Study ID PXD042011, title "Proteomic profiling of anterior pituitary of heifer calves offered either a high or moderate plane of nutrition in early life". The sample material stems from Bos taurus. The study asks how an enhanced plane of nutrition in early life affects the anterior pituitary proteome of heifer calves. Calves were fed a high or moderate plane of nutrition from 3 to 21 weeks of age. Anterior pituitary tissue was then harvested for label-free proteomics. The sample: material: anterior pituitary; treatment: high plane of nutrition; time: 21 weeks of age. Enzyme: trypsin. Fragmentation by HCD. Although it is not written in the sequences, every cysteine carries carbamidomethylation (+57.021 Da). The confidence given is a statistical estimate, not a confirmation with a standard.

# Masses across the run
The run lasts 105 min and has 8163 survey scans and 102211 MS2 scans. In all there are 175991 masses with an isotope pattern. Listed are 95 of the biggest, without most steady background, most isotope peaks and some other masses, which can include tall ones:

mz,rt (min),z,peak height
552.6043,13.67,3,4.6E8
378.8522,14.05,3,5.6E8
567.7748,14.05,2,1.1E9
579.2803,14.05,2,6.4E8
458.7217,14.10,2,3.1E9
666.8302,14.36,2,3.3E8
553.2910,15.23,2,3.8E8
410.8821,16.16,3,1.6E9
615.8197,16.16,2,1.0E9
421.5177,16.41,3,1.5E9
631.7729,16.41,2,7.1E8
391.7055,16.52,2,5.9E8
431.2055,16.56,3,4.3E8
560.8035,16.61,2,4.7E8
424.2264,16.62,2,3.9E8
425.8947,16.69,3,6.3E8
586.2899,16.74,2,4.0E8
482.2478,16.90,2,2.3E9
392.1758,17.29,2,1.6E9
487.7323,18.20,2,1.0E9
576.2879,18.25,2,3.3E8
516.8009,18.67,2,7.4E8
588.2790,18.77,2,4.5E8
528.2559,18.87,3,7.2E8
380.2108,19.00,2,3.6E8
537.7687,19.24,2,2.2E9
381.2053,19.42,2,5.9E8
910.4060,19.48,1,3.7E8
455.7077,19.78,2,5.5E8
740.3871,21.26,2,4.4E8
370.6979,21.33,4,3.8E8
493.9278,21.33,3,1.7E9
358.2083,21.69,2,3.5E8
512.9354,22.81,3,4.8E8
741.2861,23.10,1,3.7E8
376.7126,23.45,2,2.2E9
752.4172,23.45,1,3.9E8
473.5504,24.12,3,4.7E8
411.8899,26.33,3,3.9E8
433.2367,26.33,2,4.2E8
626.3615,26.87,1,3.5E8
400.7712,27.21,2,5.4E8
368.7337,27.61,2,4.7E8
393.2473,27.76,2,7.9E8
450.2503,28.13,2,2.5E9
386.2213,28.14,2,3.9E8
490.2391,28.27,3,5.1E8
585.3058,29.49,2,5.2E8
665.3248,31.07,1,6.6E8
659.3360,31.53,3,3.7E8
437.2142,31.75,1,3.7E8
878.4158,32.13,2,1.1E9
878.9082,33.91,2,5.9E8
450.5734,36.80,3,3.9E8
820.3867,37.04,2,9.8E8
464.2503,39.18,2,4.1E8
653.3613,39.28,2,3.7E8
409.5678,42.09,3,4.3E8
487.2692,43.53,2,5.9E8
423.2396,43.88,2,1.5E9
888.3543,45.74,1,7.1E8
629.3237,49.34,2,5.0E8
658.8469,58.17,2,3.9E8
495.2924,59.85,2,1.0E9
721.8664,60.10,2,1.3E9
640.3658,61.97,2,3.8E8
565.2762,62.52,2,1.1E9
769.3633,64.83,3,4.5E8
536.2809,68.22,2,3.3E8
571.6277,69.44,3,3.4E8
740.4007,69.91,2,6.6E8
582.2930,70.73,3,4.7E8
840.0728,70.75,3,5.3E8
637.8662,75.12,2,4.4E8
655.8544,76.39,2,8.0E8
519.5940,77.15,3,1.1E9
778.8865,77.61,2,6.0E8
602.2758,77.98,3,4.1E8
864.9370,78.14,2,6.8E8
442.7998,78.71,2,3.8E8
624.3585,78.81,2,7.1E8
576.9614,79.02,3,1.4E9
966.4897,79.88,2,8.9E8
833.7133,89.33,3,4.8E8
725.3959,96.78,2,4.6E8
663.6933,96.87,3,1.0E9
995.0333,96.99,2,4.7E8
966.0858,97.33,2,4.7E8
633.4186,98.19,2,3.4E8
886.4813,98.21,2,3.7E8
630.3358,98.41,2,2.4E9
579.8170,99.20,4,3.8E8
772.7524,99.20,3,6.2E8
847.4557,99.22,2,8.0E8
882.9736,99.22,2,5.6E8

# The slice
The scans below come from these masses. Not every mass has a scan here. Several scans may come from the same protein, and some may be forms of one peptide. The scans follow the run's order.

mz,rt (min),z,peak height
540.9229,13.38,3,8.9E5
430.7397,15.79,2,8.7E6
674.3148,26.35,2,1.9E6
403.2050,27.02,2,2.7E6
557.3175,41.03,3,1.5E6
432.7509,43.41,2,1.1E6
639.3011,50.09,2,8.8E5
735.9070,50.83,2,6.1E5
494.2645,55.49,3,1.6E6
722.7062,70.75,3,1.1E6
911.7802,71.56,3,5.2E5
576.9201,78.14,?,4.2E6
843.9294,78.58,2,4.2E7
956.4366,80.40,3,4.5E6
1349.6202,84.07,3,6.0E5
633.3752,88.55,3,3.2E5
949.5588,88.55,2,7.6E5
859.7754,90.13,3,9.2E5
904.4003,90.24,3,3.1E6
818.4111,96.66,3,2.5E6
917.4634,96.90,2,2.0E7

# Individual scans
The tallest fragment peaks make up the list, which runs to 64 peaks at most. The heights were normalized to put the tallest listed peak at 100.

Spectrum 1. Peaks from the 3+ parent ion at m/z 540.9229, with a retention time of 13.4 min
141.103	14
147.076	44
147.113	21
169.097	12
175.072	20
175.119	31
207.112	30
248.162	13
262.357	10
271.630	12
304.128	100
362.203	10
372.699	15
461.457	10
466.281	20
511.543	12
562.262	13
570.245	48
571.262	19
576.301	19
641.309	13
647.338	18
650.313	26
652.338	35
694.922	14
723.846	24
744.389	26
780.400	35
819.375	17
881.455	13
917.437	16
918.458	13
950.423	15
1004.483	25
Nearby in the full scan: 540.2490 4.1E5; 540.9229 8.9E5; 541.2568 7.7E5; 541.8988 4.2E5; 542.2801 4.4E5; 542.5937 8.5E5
ID: SSFSAHSHQSQVYR, 90%
Source protein: Protein transport protein sec16 (SEC16A, F1N6K7)
Peaks accounted for: [(304.128, "b3-H2O"), (147.076, "a2"), (652.338, "y5"), (780.400, "y6"), (175.119, "y1"), (650.313, "y11++"), (1004.483, "y8"), (723.846, "y12++"), (175.072, "b2"), (641.309, "y11-H2O++")]

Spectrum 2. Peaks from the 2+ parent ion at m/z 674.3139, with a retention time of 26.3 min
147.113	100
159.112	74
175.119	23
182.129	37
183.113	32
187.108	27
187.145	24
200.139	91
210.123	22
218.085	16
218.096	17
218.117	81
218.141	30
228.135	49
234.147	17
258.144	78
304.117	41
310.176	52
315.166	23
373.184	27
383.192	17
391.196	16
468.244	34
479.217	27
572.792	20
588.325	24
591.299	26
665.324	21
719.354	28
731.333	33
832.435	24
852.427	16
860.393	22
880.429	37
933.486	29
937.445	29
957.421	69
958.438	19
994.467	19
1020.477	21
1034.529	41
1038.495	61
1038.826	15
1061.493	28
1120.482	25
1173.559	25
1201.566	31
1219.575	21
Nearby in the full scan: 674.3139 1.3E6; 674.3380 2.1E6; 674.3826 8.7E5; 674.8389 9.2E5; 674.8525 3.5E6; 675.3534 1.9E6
ID: QVYPEGYYNSK, 99%
Source protein: Protein transport protein sec16 (SEC16A, F1N6K7)
Peaks accounted for: [(147.113, "y1"), (200.139, "a2"), (957.421, "y8"), (228.135, "b2"), (731.333, "y6"), (1201.566, "y10-H2O"), (373.184, "b3-H2O"), (479.217, "y8++"), (1120.482, "y9"), (210.123, "b2-H2O"), (860.393, "y7"), (1219.575, "y10"), (234.147, "y2"), (391.196, "b3")]
Likely interfering peptide: SVQTTLQTDEVK/2 at m/z 674.85, with b2 187.108, b3 315.166, y5 591.299, y6 719.354, y7 832.435, y8 933.486, y9 1034.529

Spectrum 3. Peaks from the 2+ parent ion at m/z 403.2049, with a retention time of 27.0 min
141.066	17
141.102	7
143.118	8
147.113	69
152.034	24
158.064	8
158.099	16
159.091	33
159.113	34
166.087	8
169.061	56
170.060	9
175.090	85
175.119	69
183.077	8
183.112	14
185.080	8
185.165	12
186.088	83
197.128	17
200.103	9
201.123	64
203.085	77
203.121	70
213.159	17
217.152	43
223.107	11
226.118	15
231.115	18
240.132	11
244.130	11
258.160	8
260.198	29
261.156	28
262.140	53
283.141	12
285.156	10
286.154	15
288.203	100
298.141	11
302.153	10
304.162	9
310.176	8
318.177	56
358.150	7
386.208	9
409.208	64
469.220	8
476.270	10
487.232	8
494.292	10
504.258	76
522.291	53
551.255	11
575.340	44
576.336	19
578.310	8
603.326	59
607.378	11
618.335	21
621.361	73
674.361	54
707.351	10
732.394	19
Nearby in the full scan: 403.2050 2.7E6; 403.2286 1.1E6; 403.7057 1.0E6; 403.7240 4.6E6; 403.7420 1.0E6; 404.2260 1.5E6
ID: MAVWGNK, 99%
Source protein: Glutathione S-transferase (GSTM4, A1A4L7)
Peaks accounted for: [(175.090, "a2"), (203.085, "b2"), (504.258, "y4"), (147.113, "y1"), (603.326, "y5"), (318.177, "y3"), (674.361, "y6"), (159.091, "imm W"), (261.156, "y2"), (244.130, "y2-NH3"), (302.153, "b3"), (487.232, "y4-NH3"), (358.150, "internal-WGN")]

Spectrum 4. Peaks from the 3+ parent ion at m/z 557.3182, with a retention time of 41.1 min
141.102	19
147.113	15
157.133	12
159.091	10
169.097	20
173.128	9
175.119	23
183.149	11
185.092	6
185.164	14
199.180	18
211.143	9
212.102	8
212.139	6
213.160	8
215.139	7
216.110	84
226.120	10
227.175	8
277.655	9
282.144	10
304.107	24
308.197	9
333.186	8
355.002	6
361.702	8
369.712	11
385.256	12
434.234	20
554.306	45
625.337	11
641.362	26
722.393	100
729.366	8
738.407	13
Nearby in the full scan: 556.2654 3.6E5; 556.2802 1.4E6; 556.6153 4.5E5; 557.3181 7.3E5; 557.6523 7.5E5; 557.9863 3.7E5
ID: AKQELAPPLPAPQGPR, 90%
Source protein: Protein transport protein sec16 (SEC16A, F1N6K7)
Peaks accounted for: [(722.393, "y7"), (554.306, "y5"), (641.362, "b6"), (175.119, "y1"), (738.407, "b7"), (625.337, "y6"), (369.712, "b7++"), (308.197, "internal-PPL"), (277.655, "y5++"), (361.702, "y7++")]

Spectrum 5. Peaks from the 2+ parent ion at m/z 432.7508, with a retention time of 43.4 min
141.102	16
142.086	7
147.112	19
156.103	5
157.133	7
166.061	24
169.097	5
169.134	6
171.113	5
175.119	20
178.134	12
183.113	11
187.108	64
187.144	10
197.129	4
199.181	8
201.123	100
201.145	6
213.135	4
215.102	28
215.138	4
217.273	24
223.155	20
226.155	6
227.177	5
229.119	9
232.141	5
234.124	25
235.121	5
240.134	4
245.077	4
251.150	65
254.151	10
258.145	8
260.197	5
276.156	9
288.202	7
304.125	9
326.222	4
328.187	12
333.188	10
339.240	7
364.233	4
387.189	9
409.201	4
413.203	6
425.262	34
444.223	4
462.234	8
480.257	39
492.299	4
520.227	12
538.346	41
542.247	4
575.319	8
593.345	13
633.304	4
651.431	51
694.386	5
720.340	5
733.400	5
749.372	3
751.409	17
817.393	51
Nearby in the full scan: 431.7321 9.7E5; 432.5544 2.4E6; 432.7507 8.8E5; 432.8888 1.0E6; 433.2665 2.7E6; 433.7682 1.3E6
ID: LGTIFGTR, 90%
Source protein: Armadillo repeat containing X-linked 1 (ARMCX1, Q17QN5)
Peaks accounted for: [(480.257, "y4"), (175.119, "y1"), (751.409, "y7"), (593.345, "y5"), (333.188, "y3"), (254.151, "b3-H2O"), (733.400, "y7-H2O"), (694.386, "y6"), (171.113, "b2")]
Likely interfering peptide: DVLLHLR/2 at m/z 433.27, with b2 215.102, y2 288.202, b3 328.187, y3 425.262, y4 538.346, y5 651.431

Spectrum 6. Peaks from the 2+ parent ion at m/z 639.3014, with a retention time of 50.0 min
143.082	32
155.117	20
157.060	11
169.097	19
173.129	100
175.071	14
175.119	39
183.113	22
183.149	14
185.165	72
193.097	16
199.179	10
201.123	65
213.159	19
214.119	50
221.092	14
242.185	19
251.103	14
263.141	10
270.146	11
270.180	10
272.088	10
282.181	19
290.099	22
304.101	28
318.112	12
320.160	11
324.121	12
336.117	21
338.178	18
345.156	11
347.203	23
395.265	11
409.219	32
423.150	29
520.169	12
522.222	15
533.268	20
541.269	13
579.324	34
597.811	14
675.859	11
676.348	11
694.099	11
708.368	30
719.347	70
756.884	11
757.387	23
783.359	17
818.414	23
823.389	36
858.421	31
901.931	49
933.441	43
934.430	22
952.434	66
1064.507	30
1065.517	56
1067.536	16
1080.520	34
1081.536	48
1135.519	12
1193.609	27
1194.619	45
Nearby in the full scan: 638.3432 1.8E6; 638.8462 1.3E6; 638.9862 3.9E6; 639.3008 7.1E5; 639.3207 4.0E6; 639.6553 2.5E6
ID: AAAMDVWADTAR, 99%
Source protein: Protein transport protein sec16 (SEC16A, F1N6K7)
Peaks accounted for: [(719.347, "y6"), (214.119, "b3"), (933.441, "y8"), (175.119, "y1"), (143.082, "b2"), (347.203, "y3"), (818.414, "y7"), (533.268, "y5"), (1135.519, "y10"), (345.156, "b4")]
Likely interfering peptide: LSSDYGVLKEDEGIAYR/3 at m/z 638.99, with b2 201.123, y3 409.219, y5 579.324, y6 708.368, y7 823.389, y8 952.434, y10 1193.609

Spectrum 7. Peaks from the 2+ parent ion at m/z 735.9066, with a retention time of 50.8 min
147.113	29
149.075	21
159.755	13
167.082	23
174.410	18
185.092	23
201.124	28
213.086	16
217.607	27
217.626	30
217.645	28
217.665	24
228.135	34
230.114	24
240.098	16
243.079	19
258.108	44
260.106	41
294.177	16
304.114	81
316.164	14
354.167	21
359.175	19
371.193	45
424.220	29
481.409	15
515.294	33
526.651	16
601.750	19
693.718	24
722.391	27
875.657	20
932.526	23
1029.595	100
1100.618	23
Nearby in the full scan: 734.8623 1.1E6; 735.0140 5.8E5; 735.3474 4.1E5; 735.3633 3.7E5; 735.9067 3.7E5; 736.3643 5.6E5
ID: QELAPPLPAPQGPR, 90%
Source protein: Protein transport protein sec16 (SEC16A, F1N6K7)
Peaks accounted for: [(371.193, "b3"), (258.108, "b2"), (515.294, "y10++"), (424.220, "b4-H2O"), (722.391, "y7"), (230.114, "a2"), (1100.618, "y11"), (932.526, "y9"), (354.167, "b3-NH3"), (240.098, "b2-H2O")]

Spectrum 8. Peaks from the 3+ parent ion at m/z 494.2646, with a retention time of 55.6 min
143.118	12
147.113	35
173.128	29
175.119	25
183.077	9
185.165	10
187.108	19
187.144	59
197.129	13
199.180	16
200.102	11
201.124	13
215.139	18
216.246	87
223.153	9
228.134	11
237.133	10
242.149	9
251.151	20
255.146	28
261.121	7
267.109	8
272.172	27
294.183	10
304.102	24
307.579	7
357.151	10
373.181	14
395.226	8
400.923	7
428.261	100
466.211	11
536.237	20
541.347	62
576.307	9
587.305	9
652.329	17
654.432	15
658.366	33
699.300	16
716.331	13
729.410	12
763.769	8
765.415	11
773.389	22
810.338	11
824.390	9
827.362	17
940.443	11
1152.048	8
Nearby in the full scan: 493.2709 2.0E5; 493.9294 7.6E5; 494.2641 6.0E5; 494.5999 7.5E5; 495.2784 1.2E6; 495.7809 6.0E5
ID: unassigned

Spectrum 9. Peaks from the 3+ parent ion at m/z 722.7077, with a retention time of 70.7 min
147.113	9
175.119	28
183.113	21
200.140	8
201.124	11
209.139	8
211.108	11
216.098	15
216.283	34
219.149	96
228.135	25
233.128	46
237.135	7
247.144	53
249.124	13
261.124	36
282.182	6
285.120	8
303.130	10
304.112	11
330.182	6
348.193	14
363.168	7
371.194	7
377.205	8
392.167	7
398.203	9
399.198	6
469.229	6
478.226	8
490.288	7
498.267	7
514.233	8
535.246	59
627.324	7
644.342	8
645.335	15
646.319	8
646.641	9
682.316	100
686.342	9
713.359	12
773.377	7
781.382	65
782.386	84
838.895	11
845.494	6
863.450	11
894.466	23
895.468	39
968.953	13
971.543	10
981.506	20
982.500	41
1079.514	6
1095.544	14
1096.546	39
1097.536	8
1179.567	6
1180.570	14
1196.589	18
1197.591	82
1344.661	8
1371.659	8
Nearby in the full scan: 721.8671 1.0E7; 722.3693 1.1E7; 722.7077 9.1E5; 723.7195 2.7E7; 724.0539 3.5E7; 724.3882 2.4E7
ID: unidentified
Several fragments fit a peptide of similar m/z: VFTNSLVFGTSDR/2 at m/z 721.87, with y1 175.119, b2 247.144, b3 348.193, y4 478.226, y5 535.246, y6 682.316, y7 781.382, y8 894.466, y9 981.506, y10 1095.544, y11 1196.589

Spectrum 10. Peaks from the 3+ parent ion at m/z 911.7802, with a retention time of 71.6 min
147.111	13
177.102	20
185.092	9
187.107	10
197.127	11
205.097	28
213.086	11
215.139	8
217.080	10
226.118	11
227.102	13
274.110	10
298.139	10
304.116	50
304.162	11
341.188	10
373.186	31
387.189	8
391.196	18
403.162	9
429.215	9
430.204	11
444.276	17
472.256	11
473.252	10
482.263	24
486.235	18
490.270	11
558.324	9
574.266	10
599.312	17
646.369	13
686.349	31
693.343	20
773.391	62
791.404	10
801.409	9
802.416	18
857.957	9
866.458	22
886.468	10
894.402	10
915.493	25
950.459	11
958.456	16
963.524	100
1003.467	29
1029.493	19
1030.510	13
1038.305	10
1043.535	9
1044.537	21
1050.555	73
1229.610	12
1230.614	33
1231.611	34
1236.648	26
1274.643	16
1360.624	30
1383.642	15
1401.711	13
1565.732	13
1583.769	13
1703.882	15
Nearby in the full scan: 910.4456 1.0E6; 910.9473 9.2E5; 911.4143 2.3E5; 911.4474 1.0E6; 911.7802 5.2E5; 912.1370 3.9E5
ID: APGPEPELPDPPYPPQYIPAAGSSGAR via the M+2 peak, 75%
Source protein: Protein transport protein sec16 (SEC16A, F1N6K7), if the peptide is right
Peaks accounted for: [(773.391, "y9"), (373.186, "y4-NH3"), (686.349, "y14++"), (1360.624, "b13"), (1003.467, "b10"), (1274.643, "y13"), (226.118, "b3"), (886.468, "y10"), (791.404, "b8")]

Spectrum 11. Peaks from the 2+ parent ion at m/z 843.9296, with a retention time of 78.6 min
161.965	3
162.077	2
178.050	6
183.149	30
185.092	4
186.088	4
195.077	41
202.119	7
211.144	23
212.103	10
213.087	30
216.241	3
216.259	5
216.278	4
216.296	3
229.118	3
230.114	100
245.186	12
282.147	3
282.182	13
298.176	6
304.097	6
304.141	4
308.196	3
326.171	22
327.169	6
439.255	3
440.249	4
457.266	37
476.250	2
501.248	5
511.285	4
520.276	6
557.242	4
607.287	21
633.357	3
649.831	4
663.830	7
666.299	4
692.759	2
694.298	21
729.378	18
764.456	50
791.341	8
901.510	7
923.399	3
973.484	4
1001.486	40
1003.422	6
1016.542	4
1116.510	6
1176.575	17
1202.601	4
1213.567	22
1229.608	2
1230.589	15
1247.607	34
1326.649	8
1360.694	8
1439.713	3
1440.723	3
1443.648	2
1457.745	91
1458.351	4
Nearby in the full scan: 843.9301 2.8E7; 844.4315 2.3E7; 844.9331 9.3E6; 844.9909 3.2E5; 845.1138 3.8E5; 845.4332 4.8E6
ID: TQPLACDHPPLPDIL, 99%
Source protein: Lutropin subunit beta (LHB, P04651)
Peaks accounted for: [(230.114, "b2"), (1457.745, "y13"), (764.456, "y7"), (457.266, "y4"), (1247.607, "y11"), (183.149, "internal-PL-CO"), (213.087, "b2-NH3"), (211.144, "internal-PL"), (326.171, "internal-LPD"), (1213.567, "b11-NH3"), (607.287, "b11-NH3++"), (694.298, "internal-PLACDH"), (729.378, "y13++"), (1176.575, "y10"), (1230.589, "b11"), (282.182, "internal-PLA"), (245.186, "y2"), (212.103, "b2-H2O"), (1360.694, "y12"), (901.510, "y8"), (202.119, "a2"), (520.276, "internal-PPLPD"), (327.169, "b3"), (1003.422, "b9-NH3"), (1016.542, "y9"), (511.285, "b5"), (1202.601, "a11"), (440.249, "b4"), (557.242, "internal-PLACD"), (229.118, "internal-DI"), (439.255, "y4-H2O"), (633.357, "internal-PPLPDI"), (923.399, "b8"), (308.196, "internal-PPL"), (1229.608, "y11-H2O")]

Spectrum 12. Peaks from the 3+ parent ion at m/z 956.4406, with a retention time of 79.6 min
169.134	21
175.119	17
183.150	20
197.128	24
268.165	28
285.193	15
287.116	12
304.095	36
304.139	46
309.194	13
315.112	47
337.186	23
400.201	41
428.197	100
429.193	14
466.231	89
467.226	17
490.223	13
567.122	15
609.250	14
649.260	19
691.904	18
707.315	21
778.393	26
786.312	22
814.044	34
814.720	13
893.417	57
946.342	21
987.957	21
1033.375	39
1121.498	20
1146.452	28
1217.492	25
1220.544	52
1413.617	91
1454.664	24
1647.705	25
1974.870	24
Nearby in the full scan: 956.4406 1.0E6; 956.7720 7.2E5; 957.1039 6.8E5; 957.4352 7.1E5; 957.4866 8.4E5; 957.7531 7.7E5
ID: LPGCPPGVDPMVSFPVALSCHCGPCR, 90%
Source protein: Lutropin subunit beta (LHB, P04651)
Peaks accounted for: [(428.197, "b4"), (1413.617, "y12"), (466.231, "internal-PPGVD"), (893.417, "b9"), (1220.544, "y22++"), (315.112, "internal-PGC"), (400.201, "a4"), (1033.375, "y8"), (1146.452, "y9"), (268.165, "b3"), (778.393, "b8"), (1217.492, "y10"), (1647.705, "y14"), (1454.664, "b14"), (197.128, "internal-PV"), (1974.870, "y17"), (786.312, "y6"), (169.134, "internal-PV-CO"), (946.342, "y7"), (987.957, "y17++"), (707.315, "y12++"), (1121.498, "b11"), (183.150, "a2"), (649.260, "y5"), (175.119, "y1"), (609.250, "y10++")]

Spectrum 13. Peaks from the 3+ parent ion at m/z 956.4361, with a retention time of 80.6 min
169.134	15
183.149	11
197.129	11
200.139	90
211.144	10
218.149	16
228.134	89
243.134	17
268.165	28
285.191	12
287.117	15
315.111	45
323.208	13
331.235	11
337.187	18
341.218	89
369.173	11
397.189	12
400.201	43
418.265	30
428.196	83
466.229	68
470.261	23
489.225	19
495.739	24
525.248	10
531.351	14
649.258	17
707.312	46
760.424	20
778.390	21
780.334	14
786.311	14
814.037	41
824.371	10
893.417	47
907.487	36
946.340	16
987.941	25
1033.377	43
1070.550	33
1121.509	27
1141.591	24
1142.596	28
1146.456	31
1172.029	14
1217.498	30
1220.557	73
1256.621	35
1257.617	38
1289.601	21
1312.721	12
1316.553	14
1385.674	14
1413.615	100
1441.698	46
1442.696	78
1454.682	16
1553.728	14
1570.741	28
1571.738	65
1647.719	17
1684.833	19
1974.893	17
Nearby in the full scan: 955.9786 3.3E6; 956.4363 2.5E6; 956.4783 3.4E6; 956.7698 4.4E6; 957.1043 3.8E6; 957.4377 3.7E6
The same precursor as scan 12. The peaks in common include scan 12's y8, y9, y10, y12, y12++, y14, y17 and y17++.
ID: LPGCPPGVDPMVSFPVALSCHCGPCR, 95% / PLGCPPGVDPMVSFPVALSCHCGPCR, 5%
The peaks leave doubt about the order of one residue pair.
Source protein: Lutropin subunit beta (LHB, P04651)
Peaks accounted for (top candidate): [(1413.615, "y12"), (428.196, "b4"), (466.229, "internal-PPGVD"), (893.417, "b9"), (707.312, "y12++"), (315.111, "internal-PGC"), (400.201, "a4"), (1033.377, "y8"), (1146.456, "y9"), (1217.498, "y10"), (268.165, "b3"), (1121.509, "b11"), (987.941, "y17++"), (1289.601, "b13-H2O"), (778.390, "b8"), (489.225, "y4"), (649.258, "y5"), (1647.719, "y14"), (1974.893, "y17"), (946.340, "y7"), (1454.682, "b14"), (1316.553, "y11"), (1172.029, "y21++"), (786.311, "y6"), (183.149, "a2"), (211.144, "b2"), (824.371, "y14++"), (525.248, "b5")]
Likely interfering peptide: NLLEGQDAYFNDLSLAK/2 at m/z 955.98, with y2 218.149, b2 228.134, y3 331.235, b3 341.218, y4 418.265, b4 470.261, y5 531.351, y7 760.424, y8 907.487, y9 1070.550, y10 1141.591, y11 1256.621, y13 1441.698, y14 1570.741

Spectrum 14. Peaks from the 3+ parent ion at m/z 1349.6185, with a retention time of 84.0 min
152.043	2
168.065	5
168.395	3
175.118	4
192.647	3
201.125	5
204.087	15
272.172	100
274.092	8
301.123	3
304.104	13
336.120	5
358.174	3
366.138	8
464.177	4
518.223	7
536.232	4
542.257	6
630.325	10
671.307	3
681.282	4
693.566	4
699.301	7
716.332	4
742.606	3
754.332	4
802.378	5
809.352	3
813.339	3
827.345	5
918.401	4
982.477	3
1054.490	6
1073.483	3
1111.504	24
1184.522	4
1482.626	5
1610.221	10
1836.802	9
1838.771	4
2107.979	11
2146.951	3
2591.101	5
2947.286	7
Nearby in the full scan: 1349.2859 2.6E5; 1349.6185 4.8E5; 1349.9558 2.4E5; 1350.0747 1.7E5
ID: SLYDGYQPPYPSPYPPDPGPAPHYYQDVYGLYDPR via the M+2 peak, 60%
Source protein: Protein transport protein sec16 (SEC16A, F1N6K7), if the peptide is right
Peaks accounted for: [(272.172, "y2"), (2107.979, "y18"), (699.301, "b6"), (518.223, "b5-H2O"), (1054.490, "y18++"), (542.257, "internal-PPYPS"), (201.125, "b2"), (827.345, "b7"), (336.120, "internal-YDG"), (1184.522, "b10"), (175.118, "y1"), (464.177, "internal-DGYQ"), (681.282, "b6-H2O"), (536.232, "b5"), (809.352, "b7-H2O"), (358.174, "internal-PPY")]

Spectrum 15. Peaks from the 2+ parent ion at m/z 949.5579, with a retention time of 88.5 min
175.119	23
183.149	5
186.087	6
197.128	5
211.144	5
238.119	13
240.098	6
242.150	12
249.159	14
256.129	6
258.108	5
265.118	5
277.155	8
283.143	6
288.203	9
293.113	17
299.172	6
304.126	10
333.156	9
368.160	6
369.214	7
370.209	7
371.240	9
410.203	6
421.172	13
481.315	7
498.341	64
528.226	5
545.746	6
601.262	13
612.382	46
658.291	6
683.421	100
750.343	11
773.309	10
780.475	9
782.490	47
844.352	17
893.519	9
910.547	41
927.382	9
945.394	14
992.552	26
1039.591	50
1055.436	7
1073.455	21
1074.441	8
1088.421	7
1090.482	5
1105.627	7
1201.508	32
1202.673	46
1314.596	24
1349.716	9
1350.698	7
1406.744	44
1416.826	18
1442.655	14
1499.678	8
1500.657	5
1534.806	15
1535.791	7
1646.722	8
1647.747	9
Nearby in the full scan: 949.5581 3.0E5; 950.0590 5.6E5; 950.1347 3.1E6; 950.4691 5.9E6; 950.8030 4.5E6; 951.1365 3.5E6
ID: LLPSAPLTLPDGPAAIPVR, 90%
Source protein: Protein transport protein sec16 (SEC16A, F1N6K7)
Peaks accounted for: [(992.552, "y10"), (175.119, "y1"), (1416.826, "y14"), (780.475, "y8"), (371.240, "y3"), (1105.627, "y11")]
Likely interfering peptide: IYEDHDATQQLQGFYEQVANPLLR/3 at m/z 950.14, with b2 277.155, y2 288.203, y4 498.341, y5 612.382, y6 683.421, b6 773.309, y7 782.490, b7 844.352, y8 910.547, b8 945.394, y9 1039.591, b9 1073.455, b10 1201.508, b11 1314.596, y11 1349.716, y12 1406.744, b12 1442.655, b13 1499.678, y13 1534.806

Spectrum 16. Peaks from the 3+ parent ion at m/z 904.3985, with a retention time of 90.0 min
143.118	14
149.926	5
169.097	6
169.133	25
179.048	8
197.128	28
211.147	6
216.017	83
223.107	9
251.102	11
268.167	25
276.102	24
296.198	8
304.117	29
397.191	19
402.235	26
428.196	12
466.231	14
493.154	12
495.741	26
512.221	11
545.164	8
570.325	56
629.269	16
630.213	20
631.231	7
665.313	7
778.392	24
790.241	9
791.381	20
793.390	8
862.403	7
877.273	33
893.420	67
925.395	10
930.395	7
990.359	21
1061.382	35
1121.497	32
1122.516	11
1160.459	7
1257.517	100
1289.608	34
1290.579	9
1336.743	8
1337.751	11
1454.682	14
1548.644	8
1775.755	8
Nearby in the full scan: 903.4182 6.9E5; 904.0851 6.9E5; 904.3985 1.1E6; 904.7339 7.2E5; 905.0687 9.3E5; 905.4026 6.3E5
Relative to scan 13, this peptide measures about 156.11 Da lighter. Shared peaks include that scan's b2, b3, b4, b8, b9, b11 and b14. Moved by the same mass: that scan's y5 to 493.154 (y4 here), y6 to 630.213 (y5 here), y7 to 790.241 (y6 here), y8 to 877.273 (y7 here), y9 to 990.359 (y8 here).
ID: LPGCPPGVDPMVSFPVALSCHCGPC, 99%
Source protein: Lutropin subunit beta (LHB, P04651)
Peaks accounted for: [(1257.517, "y11"), (893.420, "b9"), (1061.382, "y9"), (1289.608, "b13-H2O"), (877.273, "y7"), (1121.497, "b11"), (197.128, "internal-PV"), (268.167, "b3"), (169.133, "internal-PV-CO"), (778.392, "b8"), (276.102, "y2"), (990.359, "y8"), (630.213, "y5"), (629.269, "y11++"), (1454.682, "b14"), (466.231, "internal-PPGVD"), (493.154, "y4"), (428.196, "b4"), (790.241, "y6"), (179.048, "y1"), (1160.459, "y10"), (211.147, "b2")]

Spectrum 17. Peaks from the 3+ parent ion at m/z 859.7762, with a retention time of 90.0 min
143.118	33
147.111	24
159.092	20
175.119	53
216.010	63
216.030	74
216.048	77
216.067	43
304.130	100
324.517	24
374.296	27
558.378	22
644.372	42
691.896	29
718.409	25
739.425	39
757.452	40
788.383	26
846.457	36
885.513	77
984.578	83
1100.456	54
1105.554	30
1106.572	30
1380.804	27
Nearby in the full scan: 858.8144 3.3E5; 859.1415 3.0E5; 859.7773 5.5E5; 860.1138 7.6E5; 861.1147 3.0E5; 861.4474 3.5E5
ID: EKPEEEASAEPPWLVQLQLVER, 90%
Source protein: Protein transport protein sec16 (SEC16A, F1N6K7)
Peaks accounted for: [(984.578, "y8"), (885.513, "y7"), (1100.456, "b10"), (175.119, "y1"), (644.372, "y5"), (757.452, "y6"), (739.425, "y12++"), (1380.804, "y11"), (159.092, "imm W")]

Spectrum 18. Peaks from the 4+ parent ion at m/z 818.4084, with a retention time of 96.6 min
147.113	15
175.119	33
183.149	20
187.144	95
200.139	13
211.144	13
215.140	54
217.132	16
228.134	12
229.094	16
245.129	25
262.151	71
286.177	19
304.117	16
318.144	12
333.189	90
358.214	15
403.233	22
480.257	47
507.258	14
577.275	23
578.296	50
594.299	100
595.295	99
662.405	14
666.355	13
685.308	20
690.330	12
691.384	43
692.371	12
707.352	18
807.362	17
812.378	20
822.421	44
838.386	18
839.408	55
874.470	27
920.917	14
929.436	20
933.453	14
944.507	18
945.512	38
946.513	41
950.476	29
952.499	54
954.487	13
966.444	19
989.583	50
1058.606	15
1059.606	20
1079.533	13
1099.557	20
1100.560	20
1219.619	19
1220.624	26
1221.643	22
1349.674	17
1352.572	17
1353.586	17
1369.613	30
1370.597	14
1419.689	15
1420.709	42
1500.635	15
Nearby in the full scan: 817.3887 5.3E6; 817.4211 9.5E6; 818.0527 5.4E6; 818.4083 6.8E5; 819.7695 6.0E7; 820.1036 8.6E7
ID: QLHEQAMQFGQLLTHLDTTQQMIACSLK, 90%
Source protein: Dynactin subunit 2 (DCTN2, Q3ZCF0)
Peaks accounted for: [(578.296, "y5"), (822.421, "y7"), (691.384, "y6"), (950.476, "y8"), (245.129, "y4-H2O++"), (966.444, "b8"), (838.386, "b7"), (707.352, "b6"), (147.113, "y1"), (507.258, "y4"), (933.453, "y8-NH3")]

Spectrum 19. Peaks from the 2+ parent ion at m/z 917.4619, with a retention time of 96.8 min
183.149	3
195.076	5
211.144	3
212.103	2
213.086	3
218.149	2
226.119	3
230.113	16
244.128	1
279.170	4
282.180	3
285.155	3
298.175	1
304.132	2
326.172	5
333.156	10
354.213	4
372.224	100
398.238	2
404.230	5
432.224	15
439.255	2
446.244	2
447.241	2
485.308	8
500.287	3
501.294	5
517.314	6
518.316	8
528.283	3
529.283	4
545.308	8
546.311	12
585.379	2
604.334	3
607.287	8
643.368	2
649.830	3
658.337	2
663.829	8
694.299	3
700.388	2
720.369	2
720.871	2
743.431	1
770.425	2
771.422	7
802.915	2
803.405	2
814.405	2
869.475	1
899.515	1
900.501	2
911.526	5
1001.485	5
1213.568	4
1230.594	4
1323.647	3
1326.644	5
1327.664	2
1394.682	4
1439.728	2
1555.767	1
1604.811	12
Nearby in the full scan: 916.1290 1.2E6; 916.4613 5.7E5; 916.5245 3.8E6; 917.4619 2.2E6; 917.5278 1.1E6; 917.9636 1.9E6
Relative to scan 11, this peptide measures about 147.06 Da heavier. The peaks in common include that scan's b2 and b11. Moved by the same mass: scan 11's y4 to 604.334 (y5 here), y7 to 911.526 (y8 here), y10 to 1323.647 (y11 here), y11 to 1394.682 (y12 here), y13 to 1604.811 (y14 here).
ID: TQPLACDHPPLPDILF, 85%
Source protein: Lutropin subunit beta (LHB, P04651)
Peaks accounted for: [(230.113, "b2"), (1604.811, "y14"), (607.287, "b11-NH3++"), (326.172, "internal-LPD"), (911.526, "y8"), (1213.568, "b11-NH3"), (279.170, "y2"), (1230.594, "b11"), (1394.682, "y12"), (213.086, "b2-NH3"), (604.334, "y5"), (282.180, "internal-PLA"), (694.299, "internal-PLACDH"), (1323.647, "y11"), (1327.664, "b12"), (439.255, "internal-LPDI"), (802.915, "y14++"), (212.103, "b2-H2O"), (1555.767, "b14")]

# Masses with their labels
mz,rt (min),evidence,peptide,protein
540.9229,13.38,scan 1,SSFSAHSHQSQVYR,SEC16A
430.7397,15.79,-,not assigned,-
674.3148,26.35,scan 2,QVYPEGYYNSK,SEC16A
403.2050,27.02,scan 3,MAVWGNK,GSTM4
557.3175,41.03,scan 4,AKQELAPPLPAPQGPR,SEC16A
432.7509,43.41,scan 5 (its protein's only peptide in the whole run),LGTIFGTR,ARMCX1 (rests on one peptide)
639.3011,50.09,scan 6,AAAMDVWADTAR,SEC16A
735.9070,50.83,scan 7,QELAPPLPAPQGPR,SEC16A
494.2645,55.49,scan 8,not assigned,-
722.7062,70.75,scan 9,not assigned,-
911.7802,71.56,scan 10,APGPEPELPDPPYPPQYIPAAGSSGAR via the M+2 peak (uncertain),"SEC16A, if the peptide is right"
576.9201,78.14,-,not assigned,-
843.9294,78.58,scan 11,TQPLACDHPPLPDIL,LHB
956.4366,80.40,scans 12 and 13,LPGCPPGVDPMVSFPVALSCHCGPCR,LHB
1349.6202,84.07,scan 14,SLYDGYQPPYPSPYPPDPGPAPHYYQDVYGLYDPR via the M+2 peak (uncertain),"SEC16A, if the peptide is right"
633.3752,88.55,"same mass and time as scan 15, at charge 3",LLPSAPLTLPDGPAAIPVR,SEC16A
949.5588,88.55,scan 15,LLPSAPLTLPDGPAAIPVR,SEC16A
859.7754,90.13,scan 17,EKPEEEASAEPPWLVQLQLVER,SEC16A
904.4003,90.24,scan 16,LPGCPPGVDPMVSFPVALSCHCGPC,LHB
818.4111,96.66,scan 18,QLHEQAMQFGQLLTHLDTTQQMIACSLK,DCTN2
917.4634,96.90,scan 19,TQPLACDHPPLPDILF,LHB

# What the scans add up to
- Scans 1, 2, 4, 6, 7, 15 and 17: 7 peptides of Protein transport protein sec16 (SEC16A, F1N6K7). These scans cover residues 436-447, 1051-1066, 1216-1226, 1348-1361, 1842-1863 and 1927-1945 of its 2328 residues. Scans 10 and 14 may belong here too.
- Scans 11, 12, 13, 16 and 19: 4 peptides of Lutropin subunit beta (LHB, P04651). These scans cover residues 89-114 and 125-140 of its 141 residues.